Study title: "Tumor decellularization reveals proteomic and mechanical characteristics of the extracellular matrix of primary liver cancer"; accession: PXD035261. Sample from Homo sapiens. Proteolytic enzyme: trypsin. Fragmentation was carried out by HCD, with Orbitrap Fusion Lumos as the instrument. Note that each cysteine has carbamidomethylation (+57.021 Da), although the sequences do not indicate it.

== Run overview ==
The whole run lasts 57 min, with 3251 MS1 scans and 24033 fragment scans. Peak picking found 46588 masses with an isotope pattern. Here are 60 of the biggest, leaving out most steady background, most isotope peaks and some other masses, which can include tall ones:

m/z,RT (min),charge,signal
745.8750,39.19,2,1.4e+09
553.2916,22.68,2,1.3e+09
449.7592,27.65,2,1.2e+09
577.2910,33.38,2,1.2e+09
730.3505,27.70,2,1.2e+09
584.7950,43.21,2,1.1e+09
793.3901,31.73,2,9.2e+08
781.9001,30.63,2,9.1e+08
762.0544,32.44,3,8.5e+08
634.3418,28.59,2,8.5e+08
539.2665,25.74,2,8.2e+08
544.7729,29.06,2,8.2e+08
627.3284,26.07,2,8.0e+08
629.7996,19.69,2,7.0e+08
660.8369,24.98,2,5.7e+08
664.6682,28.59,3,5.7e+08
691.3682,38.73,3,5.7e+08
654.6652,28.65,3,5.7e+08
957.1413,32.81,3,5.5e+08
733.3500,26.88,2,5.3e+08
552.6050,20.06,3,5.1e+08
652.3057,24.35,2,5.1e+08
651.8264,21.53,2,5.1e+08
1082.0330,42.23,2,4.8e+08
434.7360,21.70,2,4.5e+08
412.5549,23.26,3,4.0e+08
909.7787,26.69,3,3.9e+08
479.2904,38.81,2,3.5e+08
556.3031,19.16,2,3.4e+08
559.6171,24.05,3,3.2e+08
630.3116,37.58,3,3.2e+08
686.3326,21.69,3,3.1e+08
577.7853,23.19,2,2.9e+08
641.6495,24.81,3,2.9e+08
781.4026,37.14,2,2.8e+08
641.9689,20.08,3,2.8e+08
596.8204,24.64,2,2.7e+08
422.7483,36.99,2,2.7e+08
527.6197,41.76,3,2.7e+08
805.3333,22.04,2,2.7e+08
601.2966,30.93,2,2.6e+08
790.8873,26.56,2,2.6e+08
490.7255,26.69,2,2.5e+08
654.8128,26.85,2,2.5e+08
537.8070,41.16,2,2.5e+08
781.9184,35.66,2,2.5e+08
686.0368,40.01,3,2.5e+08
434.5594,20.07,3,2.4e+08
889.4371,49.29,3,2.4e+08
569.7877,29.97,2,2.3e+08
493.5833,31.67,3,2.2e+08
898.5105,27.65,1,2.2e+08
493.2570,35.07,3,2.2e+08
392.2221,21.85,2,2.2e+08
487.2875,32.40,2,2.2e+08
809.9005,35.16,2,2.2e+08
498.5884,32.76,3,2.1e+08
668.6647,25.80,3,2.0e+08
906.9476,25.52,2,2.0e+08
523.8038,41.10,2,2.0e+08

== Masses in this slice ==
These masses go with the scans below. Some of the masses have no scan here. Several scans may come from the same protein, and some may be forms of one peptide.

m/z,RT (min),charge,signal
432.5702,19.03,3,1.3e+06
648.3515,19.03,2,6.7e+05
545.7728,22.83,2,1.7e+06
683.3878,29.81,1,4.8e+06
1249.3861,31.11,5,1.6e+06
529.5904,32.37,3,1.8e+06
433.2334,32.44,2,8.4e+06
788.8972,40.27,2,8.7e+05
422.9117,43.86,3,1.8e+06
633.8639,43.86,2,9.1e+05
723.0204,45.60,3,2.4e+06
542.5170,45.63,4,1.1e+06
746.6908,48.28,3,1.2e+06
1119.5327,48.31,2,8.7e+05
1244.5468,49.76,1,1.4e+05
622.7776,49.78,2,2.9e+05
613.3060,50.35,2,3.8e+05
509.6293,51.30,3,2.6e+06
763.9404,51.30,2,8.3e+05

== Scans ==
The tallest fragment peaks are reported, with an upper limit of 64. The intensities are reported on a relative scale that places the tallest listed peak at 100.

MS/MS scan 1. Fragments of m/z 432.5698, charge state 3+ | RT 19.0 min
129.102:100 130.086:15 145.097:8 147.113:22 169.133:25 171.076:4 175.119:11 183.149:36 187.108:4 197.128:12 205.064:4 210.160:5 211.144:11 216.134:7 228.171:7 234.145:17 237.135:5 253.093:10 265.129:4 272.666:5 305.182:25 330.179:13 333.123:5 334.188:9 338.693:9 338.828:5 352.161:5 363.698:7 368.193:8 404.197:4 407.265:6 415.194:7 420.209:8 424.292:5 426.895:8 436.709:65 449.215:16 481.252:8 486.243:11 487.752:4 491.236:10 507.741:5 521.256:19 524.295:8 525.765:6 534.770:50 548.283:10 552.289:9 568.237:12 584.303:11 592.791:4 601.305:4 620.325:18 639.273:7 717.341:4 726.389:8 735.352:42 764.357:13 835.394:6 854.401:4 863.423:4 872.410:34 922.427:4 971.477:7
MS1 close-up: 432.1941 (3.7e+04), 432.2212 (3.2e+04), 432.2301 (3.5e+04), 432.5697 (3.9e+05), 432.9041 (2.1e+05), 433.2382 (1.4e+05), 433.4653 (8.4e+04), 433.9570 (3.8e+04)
Best match: PVHDVTDASKVK
Chance of being right: 99%
Protein: Filamin-A (FLNA, P21333)
Annotation:
y1: 147.113
b2: 197.128
b3: 334.188
b4: 449.215
b5: 548.283
b7: 764.357
b8: 835.394
b9: 922.427
b10(2+): 525.765
y1-18: 129.102
y1-17: 130.086
y2-18: 228.171
a2: 169.133
p-17(3+): 426.895

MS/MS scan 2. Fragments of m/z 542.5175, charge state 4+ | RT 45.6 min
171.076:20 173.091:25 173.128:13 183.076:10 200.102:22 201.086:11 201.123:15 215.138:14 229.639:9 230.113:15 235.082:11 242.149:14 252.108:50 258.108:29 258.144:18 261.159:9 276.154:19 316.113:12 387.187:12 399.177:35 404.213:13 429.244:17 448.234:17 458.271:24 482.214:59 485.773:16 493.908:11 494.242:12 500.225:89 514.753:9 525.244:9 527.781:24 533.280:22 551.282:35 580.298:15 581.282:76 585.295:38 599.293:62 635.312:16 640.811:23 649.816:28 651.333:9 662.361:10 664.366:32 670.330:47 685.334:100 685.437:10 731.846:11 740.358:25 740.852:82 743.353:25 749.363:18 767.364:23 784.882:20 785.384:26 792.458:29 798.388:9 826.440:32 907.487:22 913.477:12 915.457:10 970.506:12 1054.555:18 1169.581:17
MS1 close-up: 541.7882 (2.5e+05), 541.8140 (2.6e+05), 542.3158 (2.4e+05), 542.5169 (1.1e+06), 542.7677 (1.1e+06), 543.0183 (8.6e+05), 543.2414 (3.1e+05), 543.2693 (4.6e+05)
Best match: NHFTVAQAEDFDKLFQEK
Chance of being right: 99%
Protein: Sulfotransferase 2A1 (SULT2A1, Q06520)
Annotation:
y2: 276.154
y3: 404.213
y4: 551.282
y5: 664.366
y6: 792.458
y7: 907.487
y8: 1054.555
y8(2+): 527.781
y9: 1169.581
y9(2+): 585.295
y10(2+): 649.816
y11(2+): 685.334
y12(2+): 749.363
y13(2+): 784.882
b2: 252.108
b3: 399.177
b4: 500.225
b5: 599.293
b6: 670.330
b7: 798.388
y2-18: 258.144
y3-17: 387.187
y10-18(2+): 640.811
y12-18(2+): 740.358
y12-17(2+): 740.852
b2-17: 235.082
b4-18: 482.214
b5-18: 581.282
internal AE-28: 173.091
internal TV-28: 173.128
internal AE-18: 183.076
internal AQ: 200.102
internal AE: 201.086
internal TV: 201.123
internal QE-28: 230.113
internal QE: 258.108
internal LF: 261.159
internal AED: 316.113
y13(2+)+i: 785.384

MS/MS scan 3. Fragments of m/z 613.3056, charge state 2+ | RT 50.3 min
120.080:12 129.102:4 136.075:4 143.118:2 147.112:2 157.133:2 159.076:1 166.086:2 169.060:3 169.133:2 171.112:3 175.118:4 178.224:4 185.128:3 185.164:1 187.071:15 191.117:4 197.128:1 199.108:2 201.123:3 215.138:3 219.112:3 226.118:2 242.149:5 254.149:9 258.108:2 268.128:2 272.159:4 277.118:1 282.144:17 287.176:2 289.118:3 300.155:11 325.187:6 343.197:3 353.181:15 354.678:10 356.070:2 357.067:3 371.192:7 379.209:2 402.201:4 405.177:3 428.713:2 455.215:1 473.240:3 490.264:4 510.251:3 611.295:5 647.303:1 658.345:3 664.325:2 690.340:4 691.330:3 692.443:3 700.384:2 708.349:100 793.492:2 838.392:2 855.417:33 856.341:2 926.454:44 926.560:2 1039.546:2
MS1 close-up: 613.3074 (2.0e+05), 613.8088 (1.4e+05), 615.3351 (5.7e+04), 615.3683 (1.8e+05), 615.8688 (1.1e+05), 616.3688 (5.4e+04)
Best match: EGIAFPTMGFR
Chance of being right: 99%
Protein: Sulfotransferase 2A1 (SULT2A1, Q06520)
Annotation:
y1: 175.118
y3: 379.209
y4: 510.251
y5: 611.295
y6: 708.349
y6(2+): 354.678
y7: 855.417
y8: 926.454
y9: 1039.546
b2: 187.071
b3: 300.155
b4: 371.192
y6-18: 690.340
y7-17: 838.392
y8-17(2+): 455.215
b2-18: 169.060
b3-18: 282.144
b4-18: 353.181
a2: 159.076
a3: 272.159
a4: 343.197
internal GI-28: 143.118
internal IA-28: 157.133
internal GI: 171.112
internal IA: 185.128
internal AF-28: 191.117
internal PT: 199.108
internal AF: 219.112
internal GIA: 242.149
imm. F: 120.080

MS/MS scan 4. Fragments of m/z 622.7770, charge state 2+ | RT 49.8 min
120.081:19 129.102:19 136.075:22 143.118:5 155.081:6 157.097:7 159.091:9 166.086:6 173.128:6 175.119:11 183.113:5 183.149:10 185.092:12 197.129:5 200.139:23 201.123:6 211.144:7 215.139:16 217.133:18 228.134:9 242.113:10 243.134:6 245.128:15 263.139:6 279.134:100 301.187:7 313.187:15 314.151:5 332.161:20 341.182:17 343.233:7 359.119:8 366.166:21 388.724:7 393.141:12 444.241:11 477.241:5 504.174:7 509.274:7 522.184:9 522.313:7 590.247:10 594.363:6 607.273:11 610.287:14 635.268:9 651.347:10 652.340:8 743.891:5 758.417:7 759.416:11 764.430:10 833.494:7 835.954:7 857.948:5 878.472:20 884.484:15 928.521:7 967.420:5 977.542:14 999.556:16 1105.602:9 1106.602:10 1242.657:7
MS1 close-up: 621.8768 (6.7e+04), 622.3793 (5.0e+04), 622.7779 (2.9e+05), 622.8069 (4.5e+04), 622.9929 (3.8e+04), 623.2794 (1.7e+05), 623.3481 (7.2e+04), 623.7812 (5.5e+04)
Best match: YGGDEIPFSPY
Chance of being right: 99%
Protein: Filamin-A (FLNA, P21333)
Annotation:
y2: 279.134
y3: 366.166
y5: 610.287
b4: 393.141
b5: 522.184
b6: 635.268
b5-18: 504.174
a6: 607.273
internal PFS-18: 314.151
internal PFS: 332.161
internal GGDE: 359.119
imm. F: 120.081
imm. Y: 136.075

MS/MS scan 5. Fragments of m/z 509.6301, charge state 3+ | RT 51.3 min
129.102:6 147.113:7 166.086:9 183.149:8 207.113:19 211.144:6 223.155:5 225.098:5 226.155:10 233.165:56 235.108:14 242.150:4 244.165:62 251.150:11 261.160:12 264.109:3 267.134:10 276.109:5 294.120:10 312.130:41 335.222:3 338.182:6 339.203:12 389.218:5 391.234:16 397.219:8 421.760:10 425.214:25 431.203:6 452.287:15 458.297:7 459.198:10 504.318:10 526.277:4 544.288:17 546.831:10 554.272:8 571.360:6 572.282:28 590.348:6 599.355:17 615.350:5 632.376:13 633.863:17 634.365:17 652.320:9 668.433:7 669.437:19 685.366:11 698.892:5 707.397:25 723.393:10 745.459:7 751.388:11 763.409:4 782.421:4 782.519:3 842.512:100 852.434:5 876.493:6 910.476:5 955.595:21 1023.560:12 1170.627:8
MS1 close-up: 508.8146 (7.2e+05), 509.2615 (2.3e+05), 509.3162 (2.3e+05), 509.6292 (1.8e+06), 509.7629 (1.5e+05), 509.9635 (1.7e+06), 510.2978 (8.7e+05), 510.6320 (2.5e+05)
Best match: LFSSHLPIQLFPK
Chance of being right: 99%
Protein: Sulfotransferase 2A1 (SULT2A1, Q06520)
Annotation:
y1: 147.113
y2: 244.165
y3: 391.234
y4: 504.318
y5: 632.376
y6: 745.459
y7: 842.512
y7(2+): 421.760
y8: 955.595
y9(2+): 546.831
y10(2+): 590.348
y11(2+): 633.863
y12(2+): 707.397
b2: 261.160
b5: 572.282
b6: 685.366
b7: 782.421
b9: 1023.560
y1-18: 129.102
y2-18: 226.155
y5-17: 615.350
b5-18: 554.272
a2: 233.165
a5: 544.288
internal LP-28: 183.149
internal FS-28: 207.113
internal LP: 211.144
internal HL-28: 223.155
internal SH: 225.098
internal FS: 235.108
internal IQ: 242.150
internal HL: 251.150
internal SSH-18: 294.120
internal SSH: 312.130
internal SHL: 338.182
internal PIQ: 339.203
internal QLF: 389.218
internal SSHL: 425.214
internal LPIQ: 452.287
internal FSSH: 459.198
internal PIQLF: 599.355
y11(2+)+i: 634.365

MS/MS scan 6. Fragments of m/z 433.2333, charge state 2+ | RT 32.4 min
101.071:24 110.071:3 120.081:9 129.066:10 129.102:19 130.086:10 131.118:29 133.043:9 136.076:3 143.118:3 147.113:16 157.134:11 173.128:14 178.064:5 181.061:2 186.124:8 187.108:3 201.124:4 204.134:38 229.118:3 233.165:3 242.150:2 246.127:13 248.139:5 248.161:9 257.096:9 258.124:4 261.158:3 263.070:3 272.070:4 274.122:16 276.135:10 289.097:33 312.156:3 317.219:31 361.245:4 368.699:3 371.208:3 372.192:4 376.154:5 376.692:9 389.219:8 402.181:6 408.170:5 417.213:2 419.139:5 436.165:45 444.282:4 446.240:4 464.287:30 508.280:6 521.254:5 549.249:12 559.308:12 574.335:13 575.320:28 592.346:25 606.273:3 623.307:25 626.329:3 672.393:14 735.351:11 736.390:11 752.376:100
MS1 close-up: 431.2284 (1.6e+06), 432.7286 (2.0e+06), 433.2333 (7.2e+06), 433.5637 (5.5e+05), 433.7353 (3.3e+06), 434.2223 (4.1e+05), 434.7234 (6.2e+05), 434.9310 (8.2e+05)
Best match: ICQFLGK
Chance of being right: 99%
Protein: Sulfotransferase 2A1 (SULT2A1, Q06520)
Annotation:
y1: 147.113
y2: 204.134
y3: 317.219
y4: 464.287
y5: 592.346
y6: 752.376
y6(2+): 376.692
b2: 274.122
b3: 402.181
b4: 549.249
y1-18: 129.102
y1-17: 130.086
y2-18: 186.124
y2-17: 187.108
y5-17: 575.320
y6-17: 735.351
a2: 246.127
a4: 521.254
internal FL-28: 233.165
internal QF-28: 248.139
internal FL: 261.158
internal QF: 276.135
internal CQ: 289.097
internal QFL: 389.219
internal CQF: 436.165
internal QFLG: 446.240
imm. Q: 101.071
imm. F: 120.081
imm. C(cam): 133.043
Looks chimeric with: GALDM[Oxidation]LTK [z=2] - b2 129.066, b3 242.150, y2 248.161, y3 361.245, y4 508.280, y5 623.307, y6 736.390

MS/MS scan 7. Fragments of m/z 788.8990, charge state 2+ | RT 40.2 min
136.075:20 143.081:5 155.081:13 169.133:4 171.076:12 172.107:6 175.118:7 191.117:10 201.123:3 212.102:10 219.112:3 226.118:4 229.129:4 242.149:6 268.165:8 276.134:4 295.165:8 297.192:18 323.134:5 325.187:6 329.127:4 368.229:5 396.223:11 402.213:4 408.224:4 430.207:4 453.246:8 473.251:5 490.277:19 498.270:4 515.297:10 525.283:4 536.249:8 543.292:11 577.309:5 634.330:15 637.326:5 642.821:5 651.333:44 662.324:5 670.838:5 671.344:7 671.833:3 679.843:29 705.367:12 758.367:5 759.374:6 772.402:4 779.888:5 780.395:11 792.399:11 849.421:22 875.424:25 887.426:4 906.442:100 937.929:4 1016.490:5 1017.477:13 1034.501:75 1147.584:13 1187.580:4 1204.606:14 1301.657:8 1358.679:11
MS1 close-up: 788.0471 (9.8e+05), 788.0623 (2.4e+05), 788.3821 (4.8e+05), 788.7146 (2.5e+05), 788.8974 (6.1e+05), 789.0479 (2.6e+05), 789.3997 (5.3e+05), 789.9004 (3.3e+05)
Best match: AFGPGLQGGSAGSPARF
Chance of being right: 99%
Protein: Filamin-A (FLNA, P21333)
Annotation:
y4: 490.277
y5: 577.309
y6: 634.330
y7: 705.367
y8: 792.399
y9: 849.421
y10: 906.442
y11: 1034.501
y12: 1147.584
y13: 1204.606
y14: 1301.657
y14(2+): 651.333
y15: 1358.679
y15(2+): 679.843
b2: 219.112
b3: 276.134
b5: 430.207
b6: 543.292
b7: 671.344
y4-17: 473.251
y11-18: 1016.490
y11-17: 1017.477
y13-17: 1187.580
y14-17(2+): 642.821
y15-18(2+): 670.838
b6-18: 525.283
a2: 191.117
a5: 402.213
a6: 515.297
p-18(2+): 779.888
internal GP: 155.081
internal GPG: 212.102
internal LQ: 242.149
internal PGL: 268.165
internal GPGL: 325.187
internal PGLQ: 396.223
internal PGLQG: 453.246

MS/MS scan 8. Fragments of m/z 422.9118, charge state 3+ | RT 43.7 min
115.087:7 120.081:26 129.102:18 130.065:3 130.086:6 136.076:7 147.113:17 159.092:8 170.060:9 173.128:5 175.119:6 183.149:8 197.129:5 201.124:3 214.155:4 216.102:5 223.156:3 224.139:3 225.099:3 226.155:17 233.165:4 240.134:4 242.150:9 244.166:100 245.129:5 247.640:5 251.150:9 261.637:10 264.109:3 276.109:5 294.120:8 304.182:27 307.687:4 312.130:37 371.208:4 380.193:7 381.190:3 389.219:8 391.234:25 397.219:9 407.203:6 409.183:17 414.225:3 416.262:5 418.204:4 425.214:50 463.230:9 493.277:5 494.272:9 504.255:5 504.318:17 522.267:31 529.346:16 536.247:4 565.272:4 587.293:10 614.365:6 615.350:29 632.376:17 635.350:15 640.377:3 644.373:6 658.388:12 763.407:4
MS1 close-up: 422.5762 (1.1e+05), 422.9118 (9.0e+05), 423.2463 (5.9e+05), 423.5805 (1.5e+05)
Against scan 5, the neutral mass is about 260.15 Da lighter. The peaks in common include scan 5's y1, y2, y3, y4 and y5. Moved by the same mass: scan 5's b5 to 312.130 (b3 here), b6 to 425.214 (b4 here), b7 to 522.267 (b5 here), b9 to 763.407 (b7 here).
Best match: SSHLPIQLFPK
Chance of being right: 99%
Protein: Sulfotransferase 2A1 (SULT2A1, Q06520)
Annotation:
y1: 147.113
y2: 244.166
y3: 391.234
y4: 504.318
y5: 632.376
b3: 312.130
b4: 425.214
b5: 522.267
b5(2+): 261.637
b6: 635.350
b7: 763.407
y1-18: 129.102
y1-17: 130.086
y2-18: 226.155
y5-17: 615.350
b3-18: 294.120
b4-18: 407.203
b5-18: 504.255
a4: 397.219
a5: 494.272
internal IQ-28: 214.155
internal HL-28: 223.156
internal SH: 225.099
internal IQ: 242.150
internal FP: 245.129
internal HL: 251.150
internal QLF: 389.219
imm. F: 120.081

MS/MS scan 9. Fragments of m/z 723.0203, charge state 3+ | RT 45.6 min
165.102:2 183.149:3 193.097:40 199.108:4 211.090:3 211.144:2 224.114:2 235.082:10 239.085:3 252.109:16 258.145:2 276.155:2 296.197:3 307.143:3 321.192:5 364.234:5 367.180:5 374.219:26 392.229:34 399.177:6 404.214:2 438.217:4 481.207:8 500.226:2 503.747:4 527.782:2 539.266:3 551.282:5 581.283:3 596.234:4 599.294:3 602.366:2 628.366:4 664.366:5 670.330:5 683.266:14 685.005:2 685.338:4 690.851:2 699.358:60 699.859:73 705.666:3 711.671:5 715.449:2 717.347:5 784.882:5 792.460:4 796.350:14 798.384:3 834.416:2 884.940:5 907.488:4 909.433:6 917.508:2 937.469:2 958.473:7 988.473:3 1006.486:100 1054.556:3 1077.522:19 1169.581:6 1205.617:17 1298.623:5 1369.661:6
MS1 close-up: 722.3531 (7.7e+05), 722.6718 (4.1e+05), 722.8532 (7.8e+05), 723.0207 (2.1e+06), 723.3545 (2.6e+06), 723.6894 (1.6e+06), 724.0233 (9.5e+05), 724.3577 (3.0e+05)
Same neutral mass as scan 2, at another charge and at about the same time. Shared peaks include scan 2's y5, y6, y7, y8, y8(2+), y9, y11(2+) and y13(2+).
Best match: NHFTVAQAEDFDKLFQEK
Chance of being right: 99%
Protein: Sulfotransferase 2A1 (SULT2A1, Q06520)
Annotation:
y2: 276.155
y3: 404.214
y4: 551.282
y5: 664.366
y6: 792.460
y7: 907.488
y8: 1054.556
y8(2+): 527.782
y9: 1169.581
y10: 1298.623
y11: 1369.661
y11(2+): 685.338
y13(2+): 784.882
y14(2+): 834.416
y15(2+): 884.940
y16(2+): 958.473
y17(3+): 685.005
b2: 252.109
b3: 399.177
b4: 500.226
b5: 599.294
b6: 670.330
b7: 798.384
y2-18: 258.145
b2-17: 235.082
b5-18: 581.283
a2: 224.114
p-17(3+): 717.347

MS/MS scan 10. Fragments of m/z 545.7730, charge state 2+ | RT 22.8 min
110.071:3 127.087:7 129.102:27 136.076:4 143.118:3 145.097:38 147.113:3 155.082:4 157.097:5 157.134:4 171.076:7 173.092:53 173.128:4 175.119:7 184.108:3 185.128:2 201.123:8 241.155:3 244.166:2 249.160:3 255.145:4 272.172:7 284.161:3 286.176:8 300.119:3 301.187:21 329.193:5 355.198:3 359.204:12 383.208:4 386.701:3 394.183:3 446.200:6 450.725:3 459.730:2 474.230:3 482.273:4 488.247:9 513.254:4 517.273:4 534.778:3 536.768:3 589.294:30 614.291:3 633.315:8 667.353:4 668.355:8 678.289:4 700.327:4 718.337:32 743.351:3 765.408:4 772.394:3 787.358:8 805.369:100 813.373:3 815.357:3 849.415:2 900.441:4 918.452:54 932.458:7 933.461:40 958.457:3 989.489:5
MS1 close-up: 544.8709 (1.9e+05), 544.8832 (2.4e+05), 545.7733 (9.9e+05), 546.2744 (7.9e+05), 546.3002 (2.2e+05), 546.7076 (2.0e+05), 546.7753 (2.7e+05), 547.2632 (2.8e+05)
Best match: TALSETESPR
Chance of being right: 99%
Protein: Sulfotransferase 2A1 (SULT2A1, Q06520)
Annotation:
y1: 175.119
y2: 272.172
y3: 359.204
y4: 488.247
y5: 589.294
y6: 718.337
y7: 805.369
y8: 918.452
y8(2+): 459.730
y9: 989.489
b2: 173.092
b3: 286.176
y2-17: 255.145
y6-18: 700.327
y7-18: 787.358
y7-18(2+): 394.183
y8-18: 900.441
y8-18(2+): 450.725
b2-18: 155.082
b4-18: 355.198
a2: 145.097
p-18(2+): 536.768
internal AL-28: 157.134
internal LS-28: 173.128
internal AL: 185.128
internal LS: 201.123

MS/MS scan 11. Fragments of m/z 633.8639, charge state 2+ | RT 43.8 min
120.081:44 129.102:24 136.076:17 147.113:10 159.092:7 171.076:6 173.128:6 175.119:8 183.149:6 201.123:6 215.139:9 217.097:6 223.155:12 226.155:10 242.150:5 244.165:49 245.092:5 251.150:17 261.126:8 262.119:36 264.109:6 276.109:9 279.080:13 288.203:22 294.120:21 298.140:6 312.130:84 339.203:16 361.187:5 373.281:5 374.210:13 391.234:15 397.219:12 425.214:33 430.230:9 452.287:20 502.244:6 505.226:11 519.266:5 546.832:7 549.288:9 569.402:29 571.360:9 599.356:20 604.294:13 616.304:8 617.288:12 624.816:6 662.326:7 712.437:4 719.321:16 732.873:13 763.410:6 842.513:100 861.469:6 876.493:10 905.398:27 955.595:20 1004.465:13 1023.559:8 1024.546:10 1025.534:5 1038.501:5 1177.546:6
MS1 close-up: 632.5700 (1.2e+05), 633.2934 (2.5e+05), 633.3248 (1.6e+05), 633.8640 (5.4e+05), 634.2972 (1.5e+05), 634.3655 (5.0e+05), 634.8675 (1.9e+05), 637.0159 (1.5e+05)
Same neutral mass as scan 8, in a different charge state and at about the same time. Shared peaks include scan 8's b3, b4, b7, y1, y2 and y3.
Best match: SSHLPIQLFPK
Chance of being right: 99%
Protein: Sulfotransferase 2A1 (SULT2A1, Q06520)
Annotation:
y1: 147.113
y2: 244.165
y3: 391.234
y7: 842.513
y8: 955.595
y9(2+): 546.832
b3: 312.130
b4: 425.214
b7: 763.410
b8: 876.493
b9: 1023.559
y1-18: 129.102
y2-18: 226.155
y3-17: 374.210
b3-18: 294.120
a4: 397.219
internal HL-28: 223.155
internal IQ: 242.150
internal HL: 251.150
internal PIQ: 339.203
internal LPIQ: 452.287
internal PIQLF: 599.356
imm. F: 120.081

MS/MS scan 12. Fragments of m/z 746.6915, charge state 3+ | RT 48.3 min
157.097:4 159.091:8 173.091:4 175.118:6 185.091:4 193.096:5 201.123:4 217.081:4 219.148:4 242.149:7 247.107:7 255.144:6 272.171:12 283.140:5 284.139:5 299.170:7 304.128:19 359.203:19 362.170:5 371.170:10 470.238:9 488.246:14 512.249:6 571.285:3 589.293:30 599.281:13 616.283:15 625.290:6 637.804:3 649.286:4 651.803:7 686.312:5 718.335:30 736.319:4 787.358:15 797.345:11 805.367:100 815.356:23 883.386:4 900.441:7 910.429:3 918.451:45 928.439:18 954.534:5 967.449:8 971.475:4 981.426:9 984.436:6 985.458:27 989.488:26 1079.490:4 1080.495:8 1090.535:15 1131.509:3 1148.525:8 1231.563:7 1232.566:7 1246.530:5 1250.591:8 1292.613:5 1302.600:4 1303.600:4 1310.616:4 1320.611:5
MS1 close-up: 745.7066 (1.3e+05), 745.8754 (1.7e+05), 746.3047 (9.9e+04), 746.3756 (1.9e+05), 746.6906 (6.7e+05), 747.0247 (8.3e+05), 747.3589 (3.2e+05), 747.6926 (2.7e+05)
Relative to scan 10, the neutral mass is about 1147.52 Da heavier. Recurring here: that scan's y2, y3, y4, y5, y6, y7, y8 and y9. Moved by the same mass: scan 10's b2 to 1320.611 (b12 here).
Best match: SPWVESEIGYTALSETESPR
Chance of being right: 99%
Protein: Sulfotransferase 2A1 (SULT2A1, Q06520)
Annotation:
y1: 175.118
y2: 272.171
y3: 359.203
y4: 488.246
y5: 589.293
y6: 718.335
y7: 805.367
y8: 918.451
y9: 989.488
y10: 1090.535
y12: 1310.616
b2: 185.091
b3: 371.170
b4: 470.238
b5: 599.281
b6: 686.312
b7: 815.356
b8: 928.439
b9: 985.458
b10: 1148.525
b12: 1320.611
y2-17: 255.144
y5-18: 571.285
y7-18: 787.358
y8-18: 900.441
y9-18: 971.475
y12-18: 1292.613
b7-18: 797.345
b8-18: 910.429
b9-18: 967.449
b11-18: 1231.563
b12-18: 1302.600
a2: 157.097
internal TA: 173.091
internal LS: 201.123
internal ES: 217.081
internal PW: 284.139
internal PWVE: 512.249
imm. W: 159.091
b11-18+i: 1232.566
b12-18+i: 1303.600

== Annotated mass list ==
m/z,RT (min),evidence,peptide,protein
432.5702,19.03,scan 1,PVHDVTDASKVK,FLNA
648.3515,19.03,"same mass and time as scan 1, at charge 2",PVHDVTDASKVK,FLNA
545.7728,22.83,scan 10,TALSETESPR,SULT2A1
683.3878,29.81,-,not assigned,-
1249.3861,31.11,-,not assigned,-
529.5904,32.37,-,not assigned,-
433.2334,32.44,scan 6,ICQFLGK,SULT2A1
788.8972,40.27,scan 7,AFGPGLQGGSAGSPARF,FLNA
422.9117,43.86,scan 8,SSHLPIQLFPK,SULT2A1
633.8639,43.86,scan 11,SSHLPIQLFPK,SULT2A1
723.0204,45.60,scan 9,NHFTVAQAEDFDKLFQEK,SULT2A1
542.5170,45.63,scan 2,NHFTVAQAEDFDKLFQEK,SULT2A1
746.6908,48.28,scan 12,SPWVESEIGYTALSETESPR,SULT2A1
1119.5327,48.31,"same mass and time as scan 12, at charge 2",SPWVESEIGYTALSETESPR,SULT2A1
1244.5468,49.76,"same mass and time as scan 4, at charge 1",YGGDEIPFSPY,FLNA
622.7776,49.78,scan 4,YGGDEIPFSPY,FLNA
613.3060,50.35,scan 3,EGIAFPTMGFR,SULT2A1
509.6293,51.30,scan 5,LFSSHLPIQLFPK,SULT2A1
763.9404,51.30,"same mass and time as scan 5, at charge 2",LFSSHLPIQLFPK,SULT2A1

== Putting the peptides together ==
- Scans 1, 4 and 7: 3 peptides of Filamin-A (FLNA, P21333). These scans cover residues 1072-1088, 1441-1452 and 1622-1632 of its 2647 residues.
- Scans 2, 3, 5, 6, 8, 9, 10, 11 and 12: 7 peptides of Sulfotransferase 2A1 (SULT2A1, Q06520). These scans cover residues 9-19, 75-107, 198-204 and 256-273 of its 285 residues.